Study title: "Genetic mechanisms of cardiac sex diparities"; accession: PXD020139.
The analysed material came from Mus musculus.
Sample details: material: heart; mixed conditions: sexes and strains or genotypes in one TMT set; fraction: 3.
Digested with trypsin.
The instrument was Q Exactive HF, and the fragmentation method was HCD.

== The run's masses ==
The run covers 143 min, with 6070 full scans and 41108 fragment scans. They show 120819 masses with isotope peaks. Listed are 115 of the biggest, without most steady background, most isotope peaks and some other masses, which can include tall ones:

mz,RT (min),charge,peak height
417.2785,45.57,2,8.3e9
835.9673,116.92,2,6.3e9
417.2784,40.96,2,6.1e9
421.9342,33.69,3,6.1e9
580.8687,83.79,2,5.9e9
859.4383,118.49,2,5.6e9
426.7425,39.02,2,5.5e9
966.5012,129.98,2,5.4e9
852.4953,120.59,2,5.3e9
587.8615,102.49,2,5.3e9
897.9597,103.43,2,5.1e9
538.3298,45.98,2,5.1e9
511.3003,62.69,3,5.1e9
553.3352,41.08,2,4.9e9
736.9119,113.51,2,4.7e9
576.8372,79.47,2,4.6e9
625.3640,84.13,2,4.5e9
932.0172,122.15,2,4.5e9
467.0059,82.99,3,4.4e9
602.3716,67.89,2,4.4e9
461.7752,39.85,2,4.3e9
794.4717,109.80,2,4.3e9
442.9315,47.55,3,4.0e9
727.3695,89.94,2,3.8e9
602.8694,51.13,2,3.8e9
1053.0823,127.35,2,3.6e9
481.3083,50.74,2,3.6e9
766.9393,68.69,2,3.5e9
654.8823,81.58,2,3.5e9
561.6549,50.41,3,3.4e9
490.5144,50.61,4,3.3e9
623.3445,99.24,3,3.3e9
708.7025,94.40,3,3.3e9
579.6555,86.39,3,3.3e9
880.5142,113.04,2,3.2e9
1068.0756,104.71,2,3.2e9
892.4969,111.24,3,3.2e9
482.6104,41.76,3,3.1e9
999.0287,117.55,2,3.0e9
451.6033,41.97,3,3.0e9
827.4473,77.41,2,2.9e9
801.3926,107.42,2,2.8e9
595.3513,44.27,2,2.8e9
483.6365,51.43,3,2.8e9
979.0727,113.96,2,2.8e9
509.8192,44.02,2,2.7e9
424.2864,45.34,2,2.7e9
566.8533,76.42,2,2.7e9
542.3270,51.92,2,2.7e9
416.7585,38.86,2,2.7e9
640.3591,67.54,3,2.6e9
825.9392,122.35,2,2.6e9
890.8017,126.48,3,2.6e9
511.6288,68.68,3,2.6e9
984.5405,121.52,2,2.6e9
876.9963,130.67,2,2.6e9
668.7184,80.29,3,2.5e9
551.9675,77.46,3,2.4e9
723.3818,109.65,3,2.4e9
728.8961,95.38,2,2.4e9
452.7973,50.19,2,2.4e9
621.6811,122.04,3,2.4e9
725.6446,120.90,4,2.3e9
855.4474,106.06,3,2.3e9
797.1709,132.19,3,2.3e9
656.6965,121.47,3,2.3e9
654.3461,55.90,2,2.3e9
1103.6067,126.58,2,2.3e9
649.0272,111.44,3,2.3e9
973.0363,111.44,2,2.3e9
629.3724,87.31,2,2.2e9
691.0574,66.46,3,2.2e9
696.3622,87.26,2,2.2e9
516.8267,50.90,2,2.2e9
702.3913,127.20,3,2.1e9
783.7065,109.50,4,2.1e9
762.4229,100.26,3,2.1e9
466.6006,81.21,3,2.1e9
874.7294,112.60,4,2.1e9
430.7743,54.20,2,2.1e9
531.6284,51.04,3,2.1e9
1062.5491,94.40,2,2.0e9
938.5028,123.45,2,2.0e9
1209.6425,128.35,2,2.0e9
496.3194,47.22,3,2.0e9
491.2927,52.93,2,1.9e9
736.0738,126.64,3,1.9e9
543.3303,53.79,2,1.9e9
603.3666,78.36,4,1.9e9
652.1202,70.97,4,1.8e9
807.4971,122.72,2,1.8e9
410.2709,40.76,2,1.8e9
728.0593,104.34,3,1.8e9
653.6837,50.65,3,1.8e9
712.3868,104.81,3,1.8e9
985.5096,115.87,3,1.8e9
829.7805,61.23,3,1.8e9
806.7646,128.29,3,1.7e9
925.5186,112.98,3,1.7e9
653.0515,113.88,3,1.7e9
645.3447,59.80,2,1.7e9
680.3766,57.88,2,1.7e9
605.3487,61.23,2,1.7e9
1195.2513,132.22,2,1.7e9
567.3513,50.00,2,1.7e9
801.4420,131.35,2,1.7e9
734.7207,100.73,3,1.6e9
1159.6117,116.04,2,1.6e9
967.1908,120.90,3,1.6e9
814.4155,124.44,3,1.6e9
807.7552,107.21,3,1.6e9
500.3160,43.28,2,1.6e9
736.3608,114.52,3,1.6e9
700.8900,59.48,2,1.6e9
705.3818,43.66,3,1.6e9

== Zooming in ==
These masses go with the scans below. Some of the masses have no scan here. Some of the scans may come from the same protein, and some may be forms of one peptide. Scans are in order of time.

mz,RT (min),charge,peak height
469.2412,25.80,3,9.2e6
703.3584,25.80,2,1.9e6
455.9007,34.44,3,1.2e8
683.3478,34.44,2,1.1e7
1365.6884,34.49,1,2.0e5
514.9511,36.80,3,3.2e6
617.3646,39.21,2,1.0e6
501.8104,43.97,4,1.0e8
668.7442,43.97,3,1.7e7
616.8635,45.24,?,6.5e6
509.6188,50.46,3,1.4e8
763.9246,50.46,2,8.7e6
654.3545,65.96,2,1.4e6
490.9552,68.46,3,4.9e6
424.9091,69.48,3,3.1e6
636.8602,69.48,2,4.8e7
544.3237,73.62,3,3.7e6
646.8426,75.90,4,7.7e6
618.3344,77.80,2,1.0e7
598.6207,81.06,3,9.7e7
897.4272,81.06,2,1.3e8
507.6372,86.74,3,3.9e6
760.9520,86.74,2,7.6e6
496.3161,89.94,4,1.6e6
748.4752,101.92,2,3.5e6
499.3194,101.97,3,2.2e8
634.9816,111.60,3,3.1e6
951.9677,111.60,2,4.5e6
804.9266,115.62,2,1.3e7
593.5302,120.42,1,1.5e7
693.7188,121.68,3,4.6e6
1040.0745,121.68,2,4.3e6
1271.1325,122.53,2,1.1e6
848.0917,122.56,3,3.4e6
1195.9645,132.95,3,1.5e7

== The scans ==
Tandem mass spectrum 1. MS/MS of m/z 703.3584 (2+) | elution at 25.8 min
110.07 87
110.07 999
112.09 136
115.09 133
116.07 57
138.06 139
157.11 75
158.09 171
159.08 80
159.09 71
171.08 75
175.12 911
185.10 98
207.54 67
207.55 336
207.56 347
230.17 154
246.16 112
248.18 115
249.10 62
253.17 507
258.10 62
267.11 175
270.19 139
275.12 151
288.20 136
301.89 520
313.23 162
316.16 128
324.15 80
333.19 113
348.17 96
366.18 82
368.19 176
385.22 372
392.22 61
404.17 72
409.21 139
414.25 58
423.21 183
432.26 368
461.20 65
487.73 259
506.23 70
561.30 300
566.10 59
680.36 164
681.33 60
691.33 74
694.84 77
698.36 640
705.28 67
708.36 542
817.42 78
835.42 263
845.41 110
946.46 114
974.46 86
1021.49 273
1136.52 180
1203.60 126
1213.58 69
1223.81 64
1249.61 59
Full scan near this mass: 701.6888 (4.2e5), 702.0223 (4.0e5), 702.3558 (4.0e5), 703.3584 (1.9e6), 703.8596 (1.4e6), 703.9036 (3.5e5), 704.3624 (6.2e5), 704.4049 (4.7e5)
Best hit: LRDWHHEVSAR
Probability correct: 0.99
Protein: Isoform 2 of PDZ and LIM domain protein 5 (Pdlim5, Q8CI51-2) (or a close relative)
Assigned peaks: [(175.12, "y1"), (246.16, "y2"), (333.19, "y3"), (432.26, "y4"), (561.30, "y5"), (698.36, "y6"), (835.42, "y7"), (1021.49, "y8"), (1136.52, "y9"), (270.19, "b2"), (385.22, "b3"), (708.36, "b5"), (845.41, "b6"), (423.21, "b6^2"), (974.46, "b7"), (487.73, "b7^2"), (157.11, "y1-H2O"), (158.09, "y1-NH3"), (316.16, "y3-NH3"), (414.25, "y4-H2O"), (681.33, "y6-NH3"), (253.17, "b2-NH3"), (368.19, "b3-NH3"), (691.33, "b5-NH3"), (1213.58, "b10-H2O"), (680.36, "a5"), (817.42, "a6"), (946.46, "a7"), (694.84, "parent-NH3^2"), (159.08, "internal SA"), (249.10, "internal HE-H2O"), (267.11, "internal HE"), (275.12, "internal HH"), (324.15, "internal WH"), (348.17, "internal HEV-H2O"), (366.18, "internal HEV"), (404.17, "internal HHE"), (461.20, "internal WHH"), (110.07, "immonium H"), (112.09, "immonium R-NH3"), (159.09, "immonium W")]

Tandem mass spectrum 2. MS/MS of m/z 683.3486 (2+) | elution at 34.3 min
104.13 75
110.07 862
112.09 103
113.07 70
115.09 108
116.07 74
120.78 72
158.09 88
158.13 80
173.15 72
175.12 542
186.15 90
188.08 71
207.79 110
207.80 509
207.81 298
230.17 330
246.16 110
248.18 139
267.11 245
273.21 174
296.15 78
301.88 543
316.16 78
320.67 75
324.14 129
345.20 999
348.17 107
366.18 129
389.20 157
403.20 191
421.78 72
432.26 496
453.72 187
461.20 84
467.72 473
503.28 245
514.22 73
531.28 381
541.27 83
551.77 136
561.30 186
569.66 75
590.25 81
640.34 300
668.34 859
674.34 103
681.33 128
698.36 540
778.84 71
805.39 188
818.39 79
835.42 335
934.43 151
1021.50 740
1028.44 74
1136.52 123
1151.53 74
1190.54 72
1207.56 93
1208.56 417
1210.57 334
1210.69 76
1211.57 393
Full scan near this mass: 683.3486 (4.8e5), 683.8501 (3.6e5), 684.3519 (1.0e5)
Against scan 1, the neutral mass is about 40.02 Da lighter. The peaks in common include scan 1's y1, y2, y4, y5, y6, y7 and y8. Shifted by that mass, divided by the ion's charge: scan 1's b3 to 345.20 (b1 here), b5 to 668.34 (b3 here), b6 to 805.39 (b4 here), b6^2 to 403.20 (b4^2 here), b7 to 934.43 (b5 here).
Best hit: (+229.16)-DWHHEVSAR
Probability correct: 0.99
Protein: Isoform 2 of PDZ and LIM domain protein 5 (Pdlim5, Q8CI51-2) (or a close relative)
Assigned peaks: [(175.12, "y1"), (246.16, "y2"), (432.26, "y4"), (561.30, "y5"), (698.36, "y6"), (835.42, "y7"), (1021.50, "y8"), (345.20, "b1"), (531.28, "b2"), (668.34, "b3"), (805.39, "b4"), (403.20, "b4^2"), (934.43, "b5"), (467.72, "b5^2"), (158.09, "y1-NH3"), (316.16, "y3-NH3"), (681.33, "y6-NH3"), (818.39, "y7-NH3"), (551.77, "b7-H2O^2"), (503.28, "a2"), (640.34, "a3"), (674.34, "parent-H2O^2"), (267.11, "internal HE"), (296.15, "internal WH-CO"), (324.14, "internal WH"), (348.17, "internal HEV-H2O"), (366.18, "internal HEV"), (461.20, "internal WHH"), (590.25, "internal WHHE"), (110.07, "immonium H"), (112.09, "immonium R-NH3"), (230.17, "tag ion")]

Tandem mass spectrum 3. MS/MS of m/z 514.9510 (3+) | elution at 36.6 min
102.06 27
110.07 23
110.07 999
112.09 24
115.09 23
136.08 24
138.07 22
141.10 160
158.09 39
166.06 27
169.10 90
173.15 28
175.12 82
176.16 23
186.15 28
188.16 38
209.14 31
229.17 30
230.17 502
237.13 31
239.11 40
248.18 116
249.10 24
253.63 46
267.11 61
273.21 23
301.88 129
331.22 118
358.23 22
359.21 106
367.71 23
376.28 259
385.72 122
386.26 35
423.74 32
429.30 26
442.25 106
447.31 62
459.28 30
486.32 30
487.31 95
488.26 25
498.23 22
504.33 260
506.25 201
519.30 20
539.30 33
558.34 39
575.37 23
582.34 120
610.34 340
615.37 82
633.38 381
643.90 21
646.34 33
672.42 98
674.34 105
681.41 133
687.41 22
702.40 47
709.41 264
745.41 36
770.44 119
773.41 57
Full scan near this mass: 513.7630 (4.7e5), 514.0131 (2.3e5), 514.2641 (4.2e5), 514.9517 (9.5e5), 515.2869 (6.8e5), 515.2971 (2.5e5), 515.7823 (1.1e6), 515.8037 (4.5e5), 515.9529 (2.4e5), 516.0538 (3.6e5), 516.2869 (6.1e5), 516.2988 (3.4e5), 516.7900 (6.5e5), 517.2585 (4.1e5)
Best hit: (+229.16)-EM(+15.99)PAVHEQK(+229.16)
Probability correct: 0.99
Protein: Triadin (Trdn, E9Q9K5)
Assigned peaks: [(376.28, "y1"), (504.33, "y2"), (633.38, "y3"), (770.44, "y4"), (385.72, "y4^2"), (519.30, "y7^2"), (359.21, "b1"), (506.25, "b2"), (674.34, "b4"), (773.41, "b5"), (486.32, "y2-H2O"), (487.31, "y2-NH3"), (615.37, "y3-H2O"), (442.25, "b2-CH4SO"), (539.30, "b3-CH4SO"), (610.34, "b4-CH4SO"), (709.41, "b5-CH4SO"), (331.22, "a1"), (646.34, "a4"), (745.41, "a5"), (141.10, "internal PA-CO"), (169.10, "internal PA"), (209.14, "internal VH-CO"), (237.13, "internal VH"), (239.11, "internal HE-CO"), (249.10, "internal HE-H2O"), (267.11, "internal HE"), (102.06, "immonium E"), (110.07, "immonium H"), (230.17, "tag ion")]

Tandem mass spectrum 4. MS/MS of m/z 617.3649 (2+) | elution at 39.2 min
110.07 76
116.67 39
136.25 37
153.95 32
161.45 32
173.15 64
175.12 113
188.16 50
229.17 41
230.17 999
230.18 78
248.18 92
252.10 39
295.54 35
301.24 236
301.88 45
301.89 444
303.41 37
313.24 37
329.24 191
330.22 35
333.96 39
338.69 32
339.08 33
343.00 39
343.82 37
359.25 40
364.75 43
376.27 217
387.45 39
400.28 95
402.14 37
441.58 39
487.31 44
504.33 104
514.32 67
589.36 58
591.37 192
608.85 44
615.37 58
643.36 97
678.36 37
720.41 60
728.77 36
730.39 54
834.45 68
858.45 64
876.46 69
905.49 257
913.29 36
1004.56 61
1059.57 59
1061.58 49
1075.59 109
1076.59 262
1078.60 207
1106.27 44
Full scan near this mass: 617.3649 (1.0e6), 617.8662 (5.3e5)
Best hit: (+229.16)-VANESQK(+229.16)
Probability correct: 0.99
Protein: Exocyst complex component 1 (Exoc1, Q8R3S6)
Assigned peaks: [(376.27, "y1"), (504.33, "y2"), (591.37, "y3"), (720.41, "y4"), (834.45, "y5"), (905.49, "y6"), (329.24, "b1"), (400.28, "b2"), (514.32, "b3"), (643.36, "b4"), (730.39, "b5"), (858.45, "b6"), (359.25, "y1-NH3"), (487.31, "y2-NH3"), (301.24, "a1"), (615.37, "a4"), (608.85, "parent-NH3^2"), (230.17, "tag ion")]

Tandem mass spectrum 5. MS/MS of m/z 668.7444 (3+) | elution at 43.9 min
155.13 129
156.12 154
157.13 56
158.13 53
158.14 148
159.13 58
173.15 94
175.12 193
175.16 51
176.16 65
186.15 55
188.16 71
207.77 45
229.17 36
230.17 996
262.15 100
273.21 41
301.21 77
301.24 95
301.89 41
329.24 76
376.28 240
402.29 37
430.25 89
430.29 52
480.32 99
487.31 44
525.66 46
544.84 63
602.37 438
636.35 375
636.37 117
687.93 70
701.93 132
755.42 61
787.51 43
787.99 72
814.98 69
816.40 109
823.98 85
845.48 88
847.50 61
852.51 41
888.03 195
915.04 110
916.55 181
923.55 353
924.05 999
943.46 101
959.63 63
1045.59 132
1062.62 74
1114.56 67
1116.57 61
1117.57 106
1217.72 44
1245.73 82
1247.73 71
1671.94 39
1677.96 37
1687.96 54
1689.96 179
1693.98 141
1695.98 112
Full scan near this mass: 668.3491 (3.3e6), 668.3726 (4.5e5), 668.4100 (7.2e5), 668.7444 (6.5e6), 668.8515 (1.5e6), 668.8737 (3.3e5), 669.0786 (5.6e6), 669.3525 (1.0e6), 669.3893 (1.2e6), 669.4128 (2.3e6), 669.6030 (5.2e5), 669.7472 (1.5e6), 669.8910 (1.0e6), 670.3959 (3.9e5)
Best hit: (+229.16)-AEK(+229.16)EEK(+229.16)PEK(+229.16)
Probability correct: 0.99
Protein: Triadin (Trdn, E9Q9K5)
Assigned peaks: [(376.28, "y1"), (602.37, "y3"), (959.63, "y4"), (480.32, "y4^2"), (544.84, "y5^2"), (1217.72, "y6"), (787.99, "y7^2"), (525.66, "y7^3"), (852.51, "y8^2"), (301.21, "b1"), (430.25, "b2"), (787.51, "b3"), (916.55, "b4"), (1045.59, "b5"), (701.93, "b6^2"), (814.98, "b8^2"), (487.31, "y2-H2O"), (273.21, "a1"), (230.17, "tag ion")]

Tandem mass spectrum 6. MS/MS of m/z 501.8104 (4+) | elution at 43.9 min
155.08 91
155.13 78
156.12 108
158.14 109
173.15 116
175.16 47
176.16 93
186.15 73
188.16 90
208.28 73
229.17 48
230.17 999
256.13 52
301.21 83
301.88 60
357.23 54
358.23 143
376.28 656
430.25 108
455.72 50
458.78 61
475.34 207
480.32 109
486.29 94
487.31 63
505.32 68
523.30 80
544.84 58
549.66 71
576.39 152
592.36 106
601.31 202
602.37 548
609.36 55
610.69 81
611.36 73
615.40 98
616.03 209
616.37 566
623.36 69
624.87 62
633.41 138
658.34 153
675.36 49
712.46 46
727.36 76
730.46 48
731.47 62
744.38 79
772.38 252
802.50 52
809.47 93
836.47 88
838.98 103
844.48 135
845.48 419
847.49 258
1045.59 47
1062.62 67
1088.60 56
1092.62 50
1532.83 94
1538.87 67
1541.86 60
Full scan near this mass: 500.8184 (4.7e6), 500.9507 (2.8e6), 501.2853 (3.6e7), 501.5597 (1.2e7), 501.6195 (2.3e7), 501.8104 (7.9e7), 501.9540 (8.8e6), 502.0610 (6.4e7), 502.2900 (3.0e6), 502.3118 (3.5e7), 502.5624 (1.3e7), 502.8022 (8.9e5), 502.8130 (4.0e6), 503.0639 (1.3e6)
Same neutral mass as scan 5, at another charge and at about the same time. Recurring here: that scan's b1, b2, b5, y1, y3, y4^2 and y5^2.
Best hit: (+229.16)-AEK(+229.16)EEK(+229.16)PEK(+229.16)
Probability correct: 0.99
Protein: Triadin (Trdn, E9Q9K5)
Assigned peaks: [(376.28, "y1"), (505.32, "y2"), (602.37, "y3"), (480.32, "y4^2"), (544.84, "y5^2"), (609.36, "y6^2"), (301.21, "b1"), (430.25, "b2"), (458.78, "b4^2"), (1045.59, "b5"), (523.30, "b5^2"), (487.31, "y2-H2O"), (230.17, "tag ion")]

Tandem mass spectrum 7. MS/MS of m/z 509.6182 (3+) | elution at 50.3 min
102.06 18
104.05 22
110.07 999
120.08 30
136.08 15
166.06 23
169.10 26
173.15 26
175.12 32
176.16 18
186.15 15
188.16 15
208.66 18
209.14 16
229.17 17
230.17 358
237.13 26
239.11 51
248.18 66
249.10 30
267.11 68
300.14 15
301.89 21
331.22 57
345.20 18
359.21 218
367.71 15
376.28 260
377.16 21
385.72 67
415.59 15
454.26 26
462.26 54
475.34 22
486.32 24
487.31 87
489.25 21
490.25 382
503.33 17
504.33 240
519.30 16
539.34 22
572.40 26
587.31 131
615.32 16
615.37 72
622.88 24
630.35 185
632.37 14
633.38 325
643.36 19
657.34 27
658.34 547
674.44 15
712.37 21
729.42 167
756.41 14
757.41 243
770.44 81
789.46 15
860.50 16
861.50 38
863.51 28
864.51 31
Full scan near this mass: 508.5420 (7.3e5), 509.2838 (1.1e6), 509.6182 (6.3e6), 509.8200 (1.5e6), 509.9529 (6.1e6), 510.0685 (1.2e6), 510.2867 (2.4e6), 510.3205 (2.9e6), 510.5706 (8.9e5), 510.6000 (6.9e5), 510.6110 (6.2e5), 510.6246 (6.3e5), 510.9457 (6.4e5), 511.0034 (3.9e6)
Against scan 3, this peptide measures about 16.00 Da lighter. Recurring here: that scan's b1, y1, y2, y3, y4, y4^2 and y7^2. Shifted by that mass: scan 3's b2 to 490.25, b4 to 658.34, b5 to 757.41.
Best hit: (+229.16)-EMPAVHEQK(+229.16)
Probability correct: 0.99
Protein: Triadin (Trdn, E9Q9K5)
Assigned peaks: [(376.28, "y1"), (504.33, "y2"), (633.38, "y3"), (770.44, "y4"), (385.72, "y4^2"), (519.30, "y7^2"), (359.21, "b1"), (490.25, "b2"), (587.31, "b3"), (658.34, "b4"), (757.41, "b5"), (486.32, "y2-H2O"), (487.31, "y2-NH3"), (615.37, "y3-H2O"), (331.22, "a1"), (462.26, "a2"), (630.35, "a4"), (729.42, "a5"), (169.10, "internal PA"), (209.14, "internal VH-CO"), (237.13, "internal VH"), (239.11, "internal HE-CO"), (249.10, "internal HE-H2O"), (267.11, "internal HE"), (300.14, "internal MPA"), (102.06, "immonium E"), (104.05, "immonium M"), (110.07, "immonium H"), (230.17, "tag ion")]

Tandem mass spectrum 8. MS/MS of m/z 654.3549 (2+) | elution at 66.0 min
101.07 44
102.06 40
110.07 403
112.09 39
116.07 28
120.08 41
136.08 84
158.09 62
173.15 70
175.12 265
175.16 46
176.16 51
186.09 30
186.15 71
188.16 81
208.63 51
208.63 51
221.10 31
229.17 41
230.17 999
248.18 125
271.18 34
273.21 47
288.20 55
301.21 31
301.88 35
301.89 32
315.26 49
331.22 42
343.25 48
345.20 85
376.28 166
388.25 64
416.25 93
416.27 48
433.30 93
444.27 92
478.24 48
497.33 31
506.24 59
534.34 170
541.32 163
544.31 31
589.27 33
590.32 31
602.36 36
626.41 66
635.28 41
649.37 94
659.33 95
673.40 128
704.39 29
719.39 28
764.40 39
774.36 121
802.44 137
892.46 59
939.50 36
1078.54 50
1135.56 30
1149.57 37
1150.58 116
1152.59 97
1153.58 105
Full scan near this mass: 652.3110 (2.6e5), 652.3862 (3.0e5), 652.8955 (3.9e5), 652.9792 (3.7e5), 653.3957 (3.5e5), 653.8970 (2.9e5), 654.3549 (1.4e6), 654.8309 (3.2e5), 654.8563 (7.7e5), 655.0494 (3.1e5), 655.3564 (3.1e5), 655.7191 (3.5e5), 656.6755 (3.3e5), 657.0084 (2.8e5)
Best hit: (+229.16)-WQDDTGK(+229.16)
Probability correct: 0.99
Protein: Large ribosomal subunit protein uL3 (Rpl3, P27659)
Assigned peaks: [(376.28, "y1"), (433.30, "y2"), (534.34, "y3"), (649.37, "y4"), (764.40, "y5"), (892.46, "y6"), (416.25, "b1"), (544.31, "b2"), (659.33, "b3"), (774.36, "b4"), (416.27, "y2-NH3"), (388.25, "a1"), (101.07, "immonium Q"), (230.17, "tag ion")]

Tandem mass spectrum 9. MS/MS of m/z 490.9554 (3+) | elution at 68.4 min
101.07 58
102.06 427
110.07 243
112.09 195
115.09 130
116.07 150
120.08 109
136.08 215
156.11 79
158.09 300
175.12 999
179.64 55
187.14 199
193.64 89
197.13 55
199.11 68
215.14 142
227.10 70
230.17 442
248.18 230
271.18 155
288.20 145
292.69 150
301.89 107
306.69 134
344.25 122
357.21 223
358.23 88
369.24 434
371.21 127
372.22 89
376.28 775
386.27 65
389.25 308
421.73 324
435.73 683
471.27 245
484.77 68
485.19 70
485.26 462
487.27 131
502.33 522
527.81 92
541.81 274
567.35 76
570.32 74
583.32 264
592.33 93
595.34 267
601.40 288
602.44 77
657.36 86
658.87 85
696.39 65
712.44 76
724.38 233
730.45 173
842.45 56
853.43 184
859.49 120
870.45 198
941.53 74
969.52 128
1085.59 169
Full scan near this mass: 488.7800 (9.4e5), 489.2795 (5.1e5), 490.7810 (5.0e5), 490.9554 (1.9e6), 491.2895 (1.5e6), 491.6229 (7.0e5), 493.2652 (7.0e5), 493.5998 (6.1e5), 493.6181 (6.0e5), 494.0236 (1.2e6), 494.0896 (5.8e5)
Best hit: (+229.16)-RPEEEVLTLR
Probability correct: 0.99
Protein: Eukaryotic translation initiation factor 5B (Eif5b, Q05D44)
Assigned peaks: [(175.12, "y1"), (288.20, "y2"), (389.25, "y3"), (502.33, "y4"), (601.40, "y5"), (730.45, "y6"), (859.49, "y7"), (1085.59, "y9"), (386.27, "b1"), (193.64, "b1^2"), (306.69, "b3^2"), (371.21, "b4^2"), (870.45, "b5"), (435.73, "b5^2"), (969.52, "b6"), (485.26, "b6^2"), (541.81, "b7^2"), (592.33, "b8^2"), (158.09, "y1-NH3"), (271.18, "y2-NH3"), (372.22, "y3-NH3"), (292.69, "y5-NH3^2"), (712.44, "y6-H2O"), (357.21, "y6-NH3^2"), (842.45, "y7-NH3"), (421.73, "y7-NH3^2"), (595.34, "b3-NH3"), (724.38, "b4-NH3"), (853.43, "b5-NH3"), (583.32, "b8-H2O^2"), (941.53, "a6"), (187.14, "internal LT-CO"), (197.13, "internal LT-H2O"), (199.11, "internal PE-CO"), (215.14, "internal LT"), (227.10, "internal PE"), (485.19, "internal PEEE"), (102.06, "immonium E"), (112.09, "immonium R-NH3"), (230.17, "tag ion")]

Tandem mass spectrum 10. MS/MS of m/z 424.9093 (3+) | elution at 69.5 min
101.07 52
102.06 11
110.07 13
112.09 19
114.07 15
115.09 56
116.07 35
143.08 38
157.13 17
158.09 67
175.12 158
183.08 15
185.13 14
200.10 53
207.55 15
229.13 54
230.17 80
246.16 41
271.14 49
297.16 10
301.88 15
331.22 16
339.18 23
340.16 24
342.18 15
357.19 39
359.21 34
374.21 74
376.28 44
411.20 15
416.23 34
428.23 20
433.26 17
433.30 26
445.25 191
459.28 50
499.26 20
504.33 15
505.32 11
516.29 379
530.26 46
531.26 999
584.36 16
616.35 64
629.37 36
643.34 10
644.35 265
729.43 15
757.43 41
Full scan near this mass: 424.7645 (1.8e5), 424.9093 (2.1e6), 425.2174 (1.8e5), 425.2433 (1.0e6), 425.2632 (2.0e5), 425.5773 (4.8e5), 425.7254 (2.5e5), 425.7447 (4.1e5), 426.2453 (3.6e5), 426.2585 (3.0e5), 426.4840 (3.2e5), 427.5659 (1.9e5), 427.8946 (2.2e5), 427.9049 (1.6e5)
Best hit: (+229.16)-EGDLLAAQAR
Probability correct: 0.99
Protein: Prelamin-A/C (Lmna, P48678)
Assigned peaks: [(175.12, "y1"), (246.16, "y2"), (374.21, "y3"), (445.25, "y4"), (516.29, "y5"), (629.37, "y6"), (359.21, "b1"), (416.23, "b2"), (531.26, "b3"), (644.35, "b4"), (757.43, "b5"), (158.09, "y1-NH3"), (229.13, "y2-NH3"), (357.19, "y3-NH3"), (428.23, "y4-NH3"), (499.26, "y5-NH3"), (331.22, "a1"), (616.35, "a4"), (729.43, "a5"), (115.09, "internal AA-CO"), (143.08, "internal AA"), (157.13, "internal LA-CO"), (185.13, "internal LA"), (200.10, "internal AQ"), (271.14, "internal AAQ"), (342.18, "internal AAQA"), (101.07, "immonium Q"), (102.06, "immonium E"), (112.09, "immonium R-NH3"), (230.17, "tag ion")]

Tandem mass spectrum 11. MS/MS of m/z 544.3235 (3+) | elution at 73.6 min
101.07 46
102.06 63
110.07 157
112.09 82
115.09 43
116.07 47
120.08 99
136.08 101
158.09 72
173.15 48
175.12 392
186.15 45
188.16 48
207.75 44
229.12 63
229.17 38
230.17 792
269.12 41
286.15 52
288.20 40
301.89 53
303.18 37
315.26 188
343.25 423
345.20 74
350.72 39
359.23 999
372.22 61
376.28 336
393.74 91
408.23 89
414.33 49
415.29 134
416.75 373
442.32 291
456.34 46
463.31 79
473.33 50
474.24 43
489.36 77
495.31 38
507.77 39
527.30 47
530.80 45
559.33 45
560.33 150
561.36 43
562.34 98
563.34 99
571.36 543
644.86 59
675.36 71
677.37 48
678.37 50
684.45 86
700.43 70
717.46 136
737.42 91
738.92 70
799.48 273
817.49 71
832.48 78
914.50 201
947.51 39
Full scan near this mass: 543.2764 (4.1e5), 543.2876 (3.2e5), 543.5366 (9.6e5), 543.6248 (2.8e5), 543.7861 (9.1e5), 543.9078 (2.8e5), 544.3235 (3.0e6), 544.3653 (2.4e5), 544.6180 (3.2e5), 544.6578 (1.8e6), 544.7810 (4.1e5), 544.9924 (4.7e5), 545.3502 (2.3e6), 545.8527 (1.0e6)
Best hit: (+229.16)-LVEIDN(+0.98)GK(+229.16)QR
Probability correct: 0.99
Protein: Prelamin-A/C (Lmna, P48678)
Assigned peaks: [(175.12, "y1"), (303.18, "y2"), (717.46, "y4"), (359.23, "y4^2"), (832.48, "y5"), (416.75, "y5^2"), (947.51, "y6"), (530.80, "y7^2"), (644.86, "y9^2"), (343.25, "b1"), (442.32, "b2"), (571.36, "b3"), (684.45, "b4"), (799.48, "b5"), (914.50, "b6"), (158.09, "y1-NH3"), (286.15, "y2-NH3"), (700.43, "y4-NH3"), (350.72, "y4-NH3^2"), (408.23, "y5-NH3^2"), (315.26, "a1"), (414.33, "a2"), (229.12, "internal VE"), (415.29, "internal GK(+229.16)"), (101.07, "immonium Q"), (102.06, "immonium E"), (112.09, "immonium R-NH3"), (230.17, "tag ion")]

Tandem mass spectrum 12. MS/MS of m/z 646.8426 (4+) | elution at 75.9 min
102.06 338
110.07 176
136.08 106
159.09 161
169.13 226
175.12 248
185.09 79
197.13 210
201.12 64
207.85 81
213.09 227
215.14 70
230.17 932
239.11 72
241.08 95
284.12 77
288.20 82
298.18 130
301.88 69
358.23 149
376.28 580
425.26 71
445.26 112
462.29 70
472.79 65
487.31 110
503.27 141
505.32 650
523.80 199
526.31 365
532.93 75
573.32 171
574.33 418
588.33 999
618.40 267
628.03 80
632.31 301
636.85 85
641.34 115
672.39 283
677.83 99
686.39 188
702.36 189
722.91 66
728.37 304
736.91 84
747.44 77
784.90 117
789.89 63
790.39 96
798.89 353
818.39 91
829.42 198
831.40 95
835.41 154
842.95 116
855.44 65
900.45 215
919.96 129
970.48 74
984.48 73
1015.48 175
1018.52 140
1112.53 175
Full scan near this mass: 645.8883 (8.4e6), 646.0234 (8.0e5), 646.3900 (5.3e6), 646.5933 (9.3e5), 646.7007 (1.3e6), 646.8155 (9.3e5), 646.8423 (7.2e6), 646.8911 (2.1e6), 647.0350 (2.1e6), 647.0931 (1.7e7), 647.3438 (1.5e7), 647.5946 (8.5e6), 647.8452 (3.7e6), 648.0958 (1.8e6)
Best hit: (+229.16)-GSEEWK(+229.16)PVTPDATSDTHLR
Probability correct: 0.99
Protein: Myomesin-3 (Myom3, A2ABU4)
Assigned peaks: [(175.12, "y1"), (288.20, "y2"), (425.26, "y3"), (526.31, "y4"), (641.34, "y5"), (728.37, "y6"), (829.42, "y7"), (900.45, "y8"), (1015.48, "y9"), (1112.53, "y10"), (503.27, "b3"), (632.31, "b4"), (818.39, "b5"), (588.33, "b6^2"), (636.85, "b7^2"), (686.39, "b8^2"), (736.91, "b9^2"), (842.95, "b11^2"), (790.39, "a5"), (284.12, "internal PDA"), (298.18, "internal PVT"), (102.06, "immonium E"), (110.07, "immonium H"), (159.09, "immonium W"), (230.17, "tag ion")]

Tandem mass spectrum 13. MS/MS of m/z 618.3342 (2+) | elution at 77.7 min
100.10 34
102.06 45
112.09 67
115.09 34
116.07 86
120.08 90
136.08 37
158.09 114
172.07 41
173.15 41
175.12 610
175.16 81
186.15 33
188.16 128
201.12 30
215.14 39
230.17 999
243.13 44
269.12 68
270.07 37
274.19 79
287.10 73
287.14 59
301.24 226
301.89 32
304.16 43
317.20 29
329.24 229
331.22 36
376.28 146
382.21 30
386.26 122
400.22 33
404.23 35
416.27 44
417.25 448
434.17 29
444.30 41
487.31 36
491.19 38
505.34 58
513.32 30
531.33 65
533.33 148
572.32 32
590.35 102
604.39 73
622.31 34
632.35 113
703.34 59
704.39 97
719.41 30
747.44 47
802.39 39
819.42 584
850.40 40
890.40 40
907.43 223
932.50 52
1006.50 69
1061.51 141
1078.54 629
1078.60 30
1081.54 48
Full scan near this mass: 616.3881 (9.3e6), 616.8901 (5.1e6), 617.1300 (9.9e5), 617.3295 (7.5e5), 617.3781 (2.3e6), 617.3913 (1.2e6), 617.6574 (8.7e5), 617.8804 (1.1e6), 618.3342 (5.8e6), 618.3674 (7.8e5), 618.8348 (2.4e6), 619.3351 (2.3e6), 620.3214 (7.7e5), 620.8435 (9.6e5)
Best hit: (+229.16)-VGFGNDLER
Probability correct: 0.99
Protein: Myomesin-3 (Myom3, A2ABU4)
Assigned peaks: [(175.12, "y1"), (304.16, "y2"), (417.25, "y3"), (703.34, "y6"), (850.40, "y7"), (907.43, "y8"), (329.24, "b1"), (386.26, "b2"), (533.33, "b3"), (590.35, "b4"), (704.39, "b5"), (819.42, "b6"), (932.50, "b7"), (158.09, "y1-NH3"), (287.14, "y2-NH3"), (400.22, "y3-NH3"), (890.40, "y8-NH3"), (802.39, "b6-NH3"), (301.24, "a1"), (505.34, "a3"), (172.07, "internal GN"), (215.14, "internal LE-CO"), (243.13, "internal LE"), (287.10, "internal GND"), (434.17, "internal FGND"), (102.06, "immonium E"), (112.09, "immonium R-NH3"), (120.08, "immonium F"), (230.17, "tag ion")]

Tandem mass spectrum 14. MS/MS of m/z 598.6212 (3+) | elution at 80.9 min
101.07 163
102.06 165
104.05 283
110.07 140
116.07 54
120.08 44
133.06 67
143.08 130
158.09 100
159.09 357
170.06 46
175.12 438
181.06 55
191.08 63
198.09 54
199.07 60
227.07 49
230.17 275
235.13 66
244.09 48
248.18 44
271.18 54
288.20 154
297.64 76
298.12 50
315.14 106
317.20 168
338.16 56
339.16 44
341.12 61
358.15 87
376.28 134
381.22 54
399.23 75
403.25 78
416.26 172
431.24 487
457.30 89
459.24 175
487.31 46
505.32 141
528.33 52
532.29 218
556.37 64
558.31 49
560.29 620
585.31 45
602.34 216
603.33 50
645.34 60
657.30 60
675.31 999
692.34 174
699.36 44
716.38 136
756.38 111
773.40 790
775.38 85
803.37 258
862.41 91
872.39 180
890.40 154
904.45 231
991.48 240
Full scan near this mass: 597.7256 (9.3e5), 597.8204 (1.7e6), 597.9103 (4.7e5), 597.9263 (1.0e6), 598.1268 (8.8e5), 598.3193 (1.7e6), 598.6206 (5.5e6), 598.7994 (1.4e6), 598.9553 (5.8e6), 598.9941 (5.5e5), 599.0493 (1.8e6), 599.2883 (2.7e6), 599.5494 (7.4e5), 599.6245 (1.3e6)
Best hit: (+229.16)-SNEDQSMGNWQIR
Probability correct: 0.99
Protein: Prelamin-A/C (Lmna, P48678)
Assigned peaks: [(175.12, "y1"), (288.20, "y2"), (416.26, "y3"), (602.34, "y4"), (716.38, "y5"), (773.40, "y6"), (904.45, "y7"), (991.48, "y8"), (317.20, "b1"), (431.24, "b2"), (560.29, "b3"), (675.31, "b4"), (803.37, "b5"), (890.40, "b6"), (158.09, "y1-NH3"), (271.18, "y2-NH3"), (399.23, "y3-NH3"), (585.31, "y4-NH3"), (699.36, "y5-NH3"), (756.38, "y6-NH3"), (657.30, "b4-H2O"), (872.39, "b6-H2O"), (403.25, "a2"), (532.29, "a3"), (775.38, "a5"), (862.41, "a6"), (244.09, "internal NE"), (315.14, "internal WQ"), (358.15, "internal GNW"), (101.07, "immonium Q"), (102.06, "immonium E"), (104.05, "immonium M"), (159.09, "immonium W"), (230.17, "tag ion")]

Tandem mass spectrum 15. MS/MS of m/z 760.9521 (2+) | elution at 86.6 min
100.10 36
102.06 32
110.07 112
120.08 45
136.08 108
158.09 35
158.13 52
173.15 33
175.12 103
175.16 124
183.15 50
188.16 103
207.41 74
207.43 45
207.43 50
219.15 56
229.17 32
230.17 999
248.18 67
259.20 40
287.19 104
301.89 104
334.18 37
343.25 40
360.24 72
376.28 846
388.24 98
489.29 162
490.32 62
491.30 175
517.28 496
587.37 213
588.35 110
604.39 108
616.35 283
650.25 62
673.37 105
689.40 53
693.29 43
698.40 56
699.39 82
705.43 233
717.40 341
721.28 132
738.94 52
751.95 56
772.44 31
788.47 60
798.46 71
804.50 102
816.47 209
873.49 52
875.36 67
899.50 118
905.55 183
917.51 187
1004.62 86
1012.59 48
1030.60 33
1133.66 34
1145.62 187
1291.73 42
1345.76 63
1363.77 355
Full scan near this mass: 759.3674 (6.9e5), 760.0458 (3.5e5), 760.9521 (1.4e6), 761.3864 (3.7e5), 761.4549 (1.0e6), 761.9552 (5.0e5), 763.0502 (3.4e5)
Best hit: (+229.16)-GTEVTVTIDK(+229.16)
Probability correct: 0.99
Protein: Myomesin-3 (Myom3, A2ABU4)
Assigned peaks: [(376.28, "y1"), (491.30, "y2"), (604.39, "y3"), (705.43, "y4"), (804.50, "y5"), (905.55, "y6"), (1004.62, "y7"), (1133.66, "y8"), (287.19, "b1"), (388.24, "b2"), (517.28, "b3"), (616.35, "b4"), (717.40, "b5"), (816.47, "b6"), (917.51, "b7"), (1030.60, "b8"), (1145.62, "b9"), (699.39, "b5-H2O"), (798.46, "b6-H2O"), (899.50, "b7-H2O"), (1012.59, "b8-H2O"), (259.20, "a1"), (360.24, "a2"), (489.29, "a3"), (588.35, "a4"), (689.40, "a5"), (788.47, "a6"), (751.95, "parent-H2O^2"), (102.06, "immonium E"), (230.17, "tag ion")]

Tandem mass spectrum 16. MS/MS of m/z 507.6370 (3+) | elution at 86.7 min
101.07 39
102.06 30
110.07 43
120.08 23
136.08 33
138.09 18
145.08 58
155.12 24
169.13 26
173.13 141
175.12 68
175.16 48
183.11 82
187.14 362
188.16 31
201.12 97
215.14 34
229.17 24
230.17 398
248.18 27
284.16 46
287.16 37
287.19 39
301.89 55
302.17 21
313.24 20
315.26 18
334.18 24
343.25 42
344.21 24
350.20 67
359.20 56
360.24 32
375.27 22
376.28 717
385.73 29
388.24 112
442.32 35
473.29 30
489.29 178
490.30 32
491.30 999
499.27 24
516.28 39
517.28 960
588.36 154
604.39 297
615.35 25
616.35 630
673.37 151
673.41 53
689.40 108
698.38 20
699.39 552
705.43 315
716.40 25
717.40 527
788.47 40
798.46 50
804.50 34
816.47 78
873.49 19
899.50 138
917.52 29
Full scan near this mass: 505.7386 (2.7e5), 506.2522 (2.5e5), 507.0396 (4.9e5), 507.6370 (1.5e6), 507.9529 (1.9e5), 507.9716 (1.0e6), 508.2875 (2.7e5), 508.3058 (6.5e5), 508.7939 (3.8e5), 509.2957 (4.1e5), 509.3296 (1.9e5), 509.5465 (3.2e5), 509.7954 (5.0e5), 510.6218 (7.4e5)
Same neutral mass as scan 15, at another charge and at about the same time. The peaks in common include that scan's b5, b6, b7, y1, y2, y3, y4 and y5.
Best hit: (+229.16)-GTEVTVTIDK(+229.16)
Probability correct: 0.99
Protein: Myomesin-3 (Myom3, A2ABU4)
Assigned peaks: [(376.28, "y1"), (491.30, "y2"), (604.39, "y3"), (705.43, "y4"), (804.50, "y5"), (287.19, "b1"), (388.24, "b2"), (517.28, "b3"), (616.35, "b4"), (717.40, "b5"), (816.47, "b6"), (917.52, "b7"), (473.29, "y2-H2O"), (344.21, "y4-H2O^2"), (499.27, "b3-H2O"), (699.39, "b5-H2O"), (798.46, "b6-H2O"), (899.50, "b7-H2O"), (360.24, "a2"), (489.29, "a3"), (588.36, "a4"), (689.40, "a5"), (788.47, "a6"), (173.13, "internal VT-CO"), (183.11, "internal VT-H2O"), (187.14, "internal TI-CO"), (201.12, "internal VT"), (215.14, "internal TI"), (284.16, "internal TVT-H2O"), (302.17, "internal TVT"), (102.06, "immonium E"), (230.17, "tag ion")]

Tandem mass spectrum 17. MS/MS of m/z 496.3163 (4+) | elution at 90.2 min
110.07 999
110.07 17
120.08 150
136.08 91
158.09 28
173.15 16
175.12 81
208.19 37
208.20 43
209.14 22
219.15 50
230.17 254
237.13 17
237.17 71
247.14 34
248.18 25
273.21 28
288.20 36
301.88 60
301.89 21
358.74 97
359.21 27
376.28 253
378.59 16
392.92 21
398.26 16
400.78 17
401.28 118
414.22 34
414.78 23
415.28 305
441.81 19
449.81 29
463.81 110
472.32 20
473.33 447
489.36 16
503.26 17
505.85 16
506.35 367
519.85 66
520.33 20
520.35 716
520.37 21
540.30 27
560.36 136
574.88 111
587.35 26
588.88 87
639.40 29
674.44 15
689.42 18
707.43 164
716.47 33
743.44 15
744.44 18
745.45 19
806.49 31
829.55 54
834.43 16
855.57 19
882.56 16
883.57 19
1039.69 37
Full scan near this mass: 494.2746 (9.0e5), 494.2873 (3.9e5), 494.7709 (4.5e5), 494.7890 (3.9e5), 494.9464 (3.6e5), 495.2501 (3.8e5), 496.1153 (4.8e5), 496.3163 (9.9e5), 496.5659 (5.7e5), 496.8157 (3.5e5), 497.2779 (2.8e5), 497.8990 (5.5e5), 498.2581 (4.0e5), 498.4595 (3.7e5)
Best hit: (+229.16)-EK(+229.16)IPLHVFSPK(+229.16)
Probability correct: 0.99
Protein: Isoform 2 of PDZ and LIM domain protein 5 (Pdlim5, Q8CI51-2) (or a close relative)
Assigned peaks: [(376.28, "y1"), (473.33, "y2"), (237.17, "y2^2"), (560.36, "y3"), (707.43, "y4"), (806.49, "y5"), (359.21, "b1"), (716.47, "b2"), (358.74, "b2^2"), (829.55, "b3"), (415.28, "b3^2"), (463.81, "b4^2"), (1039.69, "b5"), (520.35, "b5^2"), (588.88, "b6^2"), (392.92, "b6^3"), (689.42, "y4-H2O"), (209.14, "internal HV-CO"), (219.15, "internal VF-CO"), (237.13, "internal HV"), (247.14, "internal VF"), (110.07, "immonium H"), (120.08, "immonium F"), (230.17, "tag ion")]

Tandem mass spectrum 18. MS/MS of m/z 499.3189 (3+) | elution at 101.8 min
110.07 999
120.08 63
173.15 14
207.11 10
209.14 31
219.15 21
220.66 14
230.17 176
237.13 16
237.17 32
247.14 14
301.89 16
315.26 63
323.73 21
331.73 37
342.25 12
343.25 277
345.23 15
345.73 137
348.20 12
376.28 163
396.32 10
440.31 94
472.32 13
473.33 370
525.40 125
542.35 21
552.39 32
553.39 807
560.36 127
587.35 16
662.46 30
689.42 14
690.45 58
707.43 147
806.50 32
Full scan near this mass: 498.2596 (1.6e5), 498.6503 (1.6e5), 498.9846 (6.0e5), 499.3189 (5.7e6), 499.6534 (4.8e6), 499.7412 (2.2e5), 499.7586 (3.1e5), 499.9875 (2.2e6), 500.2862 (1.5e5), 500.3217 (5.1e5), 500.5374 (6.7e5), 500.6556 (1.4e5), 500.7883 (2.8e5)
Against scan 17, the neutral mass is about 486.30 Da lighter. Shared peaks include scan 17's y1, y2, y2^2, y3, y4 and y5. Shifted by that mass, divided by the ion's charge: scan 17's b3 to 343.25 (b1 here), b5 to 553.39 (b3 here), b6^2 to 345.73 (b4^2 here).
Best hit: (+229.16)-IPLHVFSPK(+229.16)
Probability correct: 0.99
Protein: Isoform 2 of PDZ and LIM domain protein 5 (Pdlim5, Q8CI51-2) (or a close relative)
Assigned peaks: [(376.28, "y1"), (473.33, "y2"), (237.17, "y2^2"), (560.36, "y3"), (707.43, "y4"), (806.50, "y5"), (343.25, "b1"), (440.31, "b2"), (553.39, "b3"), (690.45, "b4"), (345.73, "b4^2"), (542.35, "y3-H2O"), (689.42, "y4-H2O"), (315.26, "a1"), (525.40, "a3"), (662.46, "a4"), (209.14, "internal HV-CO"), (219.15, "internal VF-CO"), (237.13, "internal HV"), (247.14, "internal VF"), (348.20, "internal PLH"), (110.07, "immonium H"), (120.08, "immonium F"), (230.17, "tag ion")]

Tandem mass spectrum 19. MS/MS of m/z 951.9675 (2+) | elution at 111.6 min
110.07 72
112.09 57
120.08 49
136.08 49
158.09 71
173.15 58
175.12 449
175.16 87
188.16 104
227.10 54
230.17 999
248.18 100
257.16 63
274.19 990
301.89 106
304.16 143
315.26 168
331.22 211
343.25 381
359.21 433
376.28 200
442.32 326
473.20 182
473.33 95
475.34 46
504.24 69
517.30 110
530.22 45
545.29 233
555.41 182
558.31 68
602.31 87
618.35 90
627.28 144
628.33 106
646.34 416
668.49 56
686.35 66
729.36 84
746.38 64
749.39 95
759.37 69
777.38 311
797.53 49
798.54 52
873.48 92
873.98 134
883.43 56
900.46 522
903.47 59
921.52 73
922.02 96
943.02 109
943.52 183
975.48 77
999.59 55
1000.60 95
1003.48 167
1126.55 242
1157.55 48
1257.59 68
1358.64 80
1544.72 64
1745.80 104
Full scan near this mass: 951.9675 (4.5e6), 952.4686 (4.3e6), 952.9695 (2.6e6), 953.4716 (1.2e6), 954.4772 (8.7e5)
Best hit: (+229.16)-EWTMPEPGPPYDVR
Probability correct: 0.99
Protein: Myomesin-3 (Myom3, A2ABU4)
Assigned peaks: [(175.12, "y1"), (274.19, "y2"), (746.38, "y6"), (900.46, "y8"), (1126.55, "y10"), (1257.59, "y11"), (1358.64, "y12"), (1544.72, "y13"), (359.21, "b1"), (545.29, "b2"), (646.34, "b3"), (777.38, "b4"), (1003.48, "b6"), (1157.55, "b8"), (158.09, "y1-NH3"), (257.16, "y2-NH3"), (729.36, "y6-NH3"), (883.43, "y8-NH3"), (628.33, "b3-H2O"), (759.37, "b4-H2O"), (331.22, "a1"), (517.30, "a2"), (618.35, "a3"), (749.39, "a4"), (975.48, "a6"), (227.10, "internal PE"), (473.20, "internal PPYD"), (627.28, "internal PGPPYD"), (112.09, "immonium R-NH3"), (136.08, "immonium Y"), (230.17, "tag ion")]

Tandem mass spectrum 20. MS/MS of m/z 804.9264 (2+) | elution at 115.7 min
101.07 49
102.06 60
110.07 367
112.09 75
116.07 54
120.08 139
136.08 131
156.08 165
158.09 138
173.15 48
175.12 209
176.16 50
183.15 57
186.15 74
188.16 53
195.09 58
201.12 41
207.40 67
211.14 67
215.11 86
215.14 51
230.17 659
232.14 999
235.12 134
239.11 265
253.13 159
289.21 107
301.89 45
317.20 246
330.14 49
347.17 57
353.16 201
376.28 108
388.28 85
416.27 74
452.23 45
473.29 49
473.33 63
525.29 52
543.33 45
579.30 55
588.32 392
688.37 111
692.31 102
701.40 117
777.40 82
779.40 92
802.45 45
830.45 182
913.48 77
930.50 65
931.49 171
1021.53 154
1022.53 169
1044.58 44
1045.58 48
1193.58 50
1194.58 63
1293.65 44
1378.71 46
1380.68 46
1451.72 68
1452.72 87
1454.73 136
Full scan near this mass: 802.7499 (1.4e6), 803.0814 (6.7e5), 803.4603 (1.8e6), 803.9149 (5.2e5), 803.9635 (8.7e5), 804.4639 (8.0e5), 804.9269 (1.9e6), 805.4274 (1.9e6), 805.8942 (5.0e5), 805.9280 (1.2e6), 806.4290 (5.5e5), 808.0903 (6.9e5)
Best hit: (+229.16)-SVGDLETLAFDGR
Probability correct: 0.99
Protein: Agrin (Agrn, A2ASQ1)
Assigned peaks: [(175.12, "y1"), (232.14, "y2"), (347.17, "y3"), (779.40, "y7"), (1021.53, "y9"), (1193.58, "y11"), (317.20, "b1"), (416.27, "b2"), (473.29, "b3"), (588.32, "b4"), (701.40, "b5"), (830.45, "b6"), (931.49, "b7"), (1044.58, "b8"), (158.09, "y1-NH3"), (215.11, "y2-NH3"), (330.14, "y3-NH3"), (913.48, "b7-H2O"), (289.21, "a1"), (388.28, "a2"), (802.45, "a6"), (215.14, "internal TL"), (102.06, "immonium E"), (112.09, "immonium R-NH3"), (120.08, "immonium F"), (230.17, "tag ion"), (1022.53, "y9 iso1"), (1045.58, "b8 iso1"), (1194.58, "y11 iso1")]

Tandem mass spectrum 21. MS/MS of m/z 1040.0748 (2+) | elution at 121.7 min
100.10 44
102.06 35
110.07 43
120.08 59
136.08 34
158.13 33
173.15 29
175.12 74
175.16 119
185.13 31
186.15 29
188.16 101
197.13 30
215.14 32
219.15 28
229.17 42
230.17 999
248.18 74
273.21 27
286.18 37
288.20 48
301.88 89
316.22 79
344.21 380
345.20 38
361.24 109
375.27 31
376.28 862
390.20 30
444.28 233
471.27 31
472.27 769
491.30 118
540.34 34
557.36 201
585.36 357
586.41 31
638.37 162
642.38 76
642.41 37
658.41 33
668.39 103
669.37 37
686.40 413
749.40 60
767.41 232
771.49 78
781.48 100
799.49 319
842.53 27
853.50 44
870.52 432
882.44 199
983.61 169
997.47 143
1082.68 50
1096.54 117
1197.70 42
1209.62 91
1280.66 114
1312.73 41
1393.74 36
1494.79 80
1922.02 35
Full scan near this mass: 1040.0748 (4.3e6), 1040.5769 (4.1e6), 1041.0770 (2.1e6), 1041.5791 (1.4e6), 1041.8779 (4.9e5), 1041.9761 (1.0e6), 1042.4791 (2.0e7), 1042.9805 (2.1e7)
Best hit: (+229.16)-NQITLALVDDEFDK(+229.16)
Probability correct: 0.99
Protein: Myomesin-3 (Myom3, A2ABU4)
Assigned peaks: [(376.28, "y1"), (491.30, "y2"), (638.37, "y3"), (767.41, "y4"), (882.44, "y5"), (997.47, "y6"), (1096.54, "y7"), (1209.62, "y8"), (1280.66, "y9"), (1393.74, "y10"), (1494.79, "y11"), (344.21, "b1"), (472.27, "b2"), (585.36, "b3"), (686.40, "b4"), (799.49, "b5"), (870.52, "b6"), (983.61, "b7"), (1082.68, "b8"), (1197.70, "b9"), (1312.73, "b10"), (749.40, "y4-H2O"), (668.39, "b4-H2O"), (669.37, "b4-NH3"), (781.48, "b5-H2O"), (853.50, "b6-NH3"), (316.22, "a1"), (444.28, "a2"), (557.36, "a3"), (658.41, "a4"), (771.49, "a5"), (842.53, "a6"), (185.13, "internal LA"), (197.13, "internal IT-H2O"), (215.14, "internal IT"), (286.18, "internal TLA"), (102.06, "immonium E"), (120.08, "immonium F"), (230.17, "tag ion")]

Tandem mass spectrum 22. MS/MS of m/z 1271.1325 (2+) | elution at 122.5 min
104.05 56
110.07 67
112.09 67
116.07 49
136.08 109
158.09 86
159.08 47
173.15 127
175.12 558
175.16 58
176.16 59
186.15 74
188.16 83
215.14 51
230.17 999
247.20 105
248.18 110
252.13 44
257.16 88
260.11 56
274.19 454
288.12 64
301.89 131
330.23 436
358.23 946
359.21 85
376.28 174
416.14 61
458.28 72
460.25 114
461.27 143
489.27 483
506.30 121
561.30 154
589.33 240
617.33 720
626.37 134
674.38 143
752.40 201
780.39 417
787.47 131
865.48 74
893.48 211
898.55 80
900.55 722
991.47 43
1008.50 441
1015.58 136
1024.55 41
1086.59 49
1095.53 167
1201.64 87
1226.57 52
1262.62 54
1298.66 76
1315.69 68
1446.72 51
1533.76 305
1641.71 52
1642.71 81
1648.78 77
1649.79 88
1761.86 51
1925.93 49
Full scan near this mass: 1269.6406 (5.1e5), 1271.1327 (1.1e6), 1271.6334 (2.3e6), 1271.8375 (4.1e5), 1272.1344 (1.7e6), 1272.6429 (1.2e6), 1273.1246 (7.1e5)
Best hit: (+229.16)-QMQYLDSMNGEDLLLTGEVR
Probability correct: 0.99
Protein: Ubiquinol-cytochrome c reductase complex assembly factor 1 (Uqcc1, Q9CWU6)
Assigned peaks: [(175.12, "y1"), (274.19, "y2"), (460.25, "y4"), (561.30, "y5"), (674.38, "y6"), (787.47, "y7"), (900.55, "y8"), (1015.58, "y9"), (1201.64, "y11"), (1315.69, "y12"), (1446.72, "y13"), (1533.76, "y14"), (1648.78, "y15"), (1761.86, "y16"), (358.23, "b1"), (489.27, "b2"), (617.33, "b3"), (780.39, "b4"), (893.48, "b5"), (1008.50, "b6"), (1095.53, "b7"), (1226.57, "b8"), (1641.71, "b12"), (158.09, "y1-NH3"), (257.16, "y2-NH3"), (1298.66, "y12-NH3"), (991.47, "b6-NH3"), (330.23, "a1"), (461.27, "a2"), (589.33, "a3"), (752.40, "a4"), (865.48, "a5"), (1262.62, "parent-NH3^2"), (159.08, "internal TG"), (215.14, "internal LT"), (260.11, "internal MQ"), (288.12, "internal TGE"), (416.14, "internal NGED"), (104.05, "immonium M"), (112.09, "immonium R-NH3"), (136.08, "immonium Y"), (230.17, "tag ion"), (1642.71, "b12 iso1"), (1649.79, "y15 iso1")]

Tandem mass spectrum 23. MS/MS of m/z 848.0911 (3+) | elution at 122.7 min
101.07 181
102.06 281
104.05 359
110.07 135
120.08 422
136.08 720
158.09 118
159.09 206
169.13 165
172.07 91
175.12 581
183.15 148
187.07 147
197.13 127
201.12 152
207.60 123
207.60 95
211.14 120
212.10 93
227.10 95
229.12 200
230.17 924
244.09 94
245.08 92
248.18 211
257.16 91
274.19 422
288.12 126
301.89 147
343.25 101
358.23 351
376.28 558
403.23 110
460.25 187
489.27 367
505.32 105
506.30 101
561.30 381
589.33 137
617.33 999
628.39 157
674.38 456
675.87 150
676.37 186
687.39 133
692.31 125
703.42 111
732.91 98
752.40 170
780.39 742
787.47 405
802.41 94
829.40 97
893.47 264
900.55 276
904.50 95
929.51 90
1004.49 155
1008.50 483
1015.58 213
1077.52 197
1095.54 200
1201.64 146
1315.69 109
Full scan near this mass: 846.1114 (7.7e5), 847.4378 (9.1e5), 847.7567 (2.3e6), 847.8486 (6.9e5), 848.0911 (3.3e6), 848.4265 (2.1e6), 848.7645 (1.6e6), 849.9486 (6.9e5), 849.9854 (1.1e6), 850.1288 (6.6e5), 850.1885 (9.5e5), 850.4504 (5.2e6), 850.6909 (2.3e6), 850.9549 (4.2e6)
Best hit: (+229.16)-QMQYLDSMNGEDLLLTGEVR picked at isotope +1
Probability correct: 0.99
Protein: Ubiquinol-cytochrome c reductase complex assembly factor 1 (Uqcc1, Q9CWU6)
Assigned peaks: [(175.12, "y1"), (274.19, "y2"), (403.23, "y3"), (460.25, "y4"), (561.30, "y5"), (674.38, "y6"), (787.47, "y7"), (900.55, "y8"), (1015.58, "y9"), (1201.64, "y11"), (1315.69, "y12"), (358.23, "b1"), (489.27, "b2"), (617.33, "b3"), (780.39, "b4"), (893.47, "b5"), (1008.50, "b6"), (1095.54, "b7"), (158.09, "y1-NH3"), (257.16, "y2-NH3"), (1077.52, "b7-H2O"), (589.33, "a3"), (752.40, "a4"), (172.07, "internal NG"), (187.07, "internal GE"), (201.12, "internal LD-CO"), (229.12, "internal LD"), (245.08, "internal ED"), (288.12, "internal TGE"), (101.07, "immonium Q"), (102.06, "immonium E"), (104.05, "immonium M"), (136.08, "immonium Y"), (230.17, "tag ion")]

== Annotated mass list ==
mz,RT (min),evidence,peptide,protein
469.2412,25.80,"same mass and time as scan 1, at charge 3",LRDWHHEVSAR,Pdlim5 (or a close relative)
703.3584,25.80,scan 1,LRDWHHEVSAR,Pdlim5 (or a close relative)
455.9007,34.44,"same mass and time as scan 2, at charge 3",(+229.16)-DWHHEVSAR,Pdlim5 (or a close relative)
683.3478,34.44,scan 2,(+229.16)-DWHHEVSAR,Pdlim5 (or a close relative)
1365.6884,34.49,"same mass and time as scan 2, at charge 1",(+229.16)-DWHHEVSAR,Pdlim5 (or a close relative)
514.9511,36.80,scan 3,(+229.16)-EM(+15.99)PAVHEQK(+229.16),Trdn
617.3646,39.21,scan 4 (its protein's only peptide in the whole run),(+229.16)-VANESQK(+229.16),Exoc1 (rests on one peptide)
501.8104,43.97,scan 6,(+229.16)-AEK(+229.16)EEK(+229.16)PEK(+229.16),Trdn
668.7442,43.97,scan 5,(+229.16)-AEK(+229.16)EEK(+229.16)PEK(+229.16),Trdn
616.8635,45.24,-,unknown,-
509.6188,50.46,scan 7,(+229.16)-EMPAVHEQK(+229.16),Trdn
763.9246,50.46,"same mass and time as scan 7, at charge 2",(+229.16)-EMPAVHEQK(+229.16),Trdn
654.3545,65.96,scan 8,(+229.16)-WQDDTGK(+229.16),Rpl3
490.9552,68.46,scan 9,(+229.16)-RPEEEVLTLR,Eif5b
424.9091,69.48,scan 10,(+229.16)-EGDLLAAQAR,Lmna
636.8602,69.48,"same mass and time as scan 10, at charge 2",(+229.16)-EGDLLAAQAR,Lmna
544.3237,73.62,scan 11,(+229.16)-LVEIDN(+0.98)GK(+229.16)QR,Lmna
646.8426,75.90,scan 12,(+229.16)-GSEEWK(+229.16)PVTPDATSDTHLR,Myom3
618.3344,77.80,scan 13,(+229.16)-VGFGNDLER,Myom3
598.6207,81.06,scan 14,(+229.16)-SNEDQSMGNWQIR,Lmna
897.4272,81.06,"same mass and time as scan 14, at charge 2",(+229.16)-SNEDQSMGNWQIR,Lmna
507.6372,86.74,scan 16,(+229.16)-GTEVTVTIDK(+229.16),Myom3
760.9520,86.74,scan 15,(+229.16)-GTEVTVTIDK(+229.16),Myom3
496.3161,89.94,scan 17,(+229.16)-EK(+229.16)IPLHVFSPK(+229.16),Pdlim5 (or a close relative)
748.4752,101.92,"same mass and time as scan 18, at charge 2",(+229.16)-IPLHVFSPK(+229.16),Pdlim5 (or a close relative)
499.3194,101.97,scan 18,(+229.16)-IPLHVFSPK(+229.16),Pdlim5 (or a close relative)
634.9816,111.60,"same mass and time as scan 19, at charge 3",(+229.16)-EWTMPEPGPPYDVR,Myom3
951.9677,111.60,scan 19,(+229.16)-EWTMPEPGPPYDVR,Myom3
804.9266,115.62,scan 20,(+229.16)-SVGDLETLAFDGR,Agrn
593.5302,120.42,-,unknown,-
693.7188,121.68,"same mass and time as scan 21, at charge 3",(+229.16)-NQITLALVDDEFDK(+229.16),Myom3
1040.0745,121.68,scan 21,(+229.16)-NQITLALVDDEFDK(+229.16),Myom3
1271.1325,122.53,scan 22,(+229.16)-QMQYLDSMNGEDLLLTGEVR,Uqcc1
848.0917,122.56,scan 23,(+229.16)-QMQYLDSMNGEDLLLTGEVR picked at isotope +1,Uqcc1
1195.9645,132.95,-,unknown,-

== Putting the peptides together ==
- Scans 1, 2, 17 and 18: 4 peptides of Isoform 2 of PDZ and LIM domain protein 5 (Pdlim5, Q8CI51-2). These scans cover residues 308-318 and 322-332 of its 337 residues. Each could also come from a close relative.
- Scans 3, 5, 6 and 7: 2 peptides of Triadin (Trdn, E9Q9K5). These scans cover residues 149-157 and 254-262 of its 693 residues.
- Scans 10, 11 and 14: 3 peptides of Prelamin-A/C (Lmna, P48678). These scans cover residues 124-133, 226-235 and 458-470 of its 665 residues.
- Scans 12, 13, 15, 16, 19 and 21: 5 peptides of Myomesin-3 (Myom3, A2ABU4). These scans cover residues 102-110, 798-811, 846-864, 1091-1104 and 1389-1398 of its 1439 residues.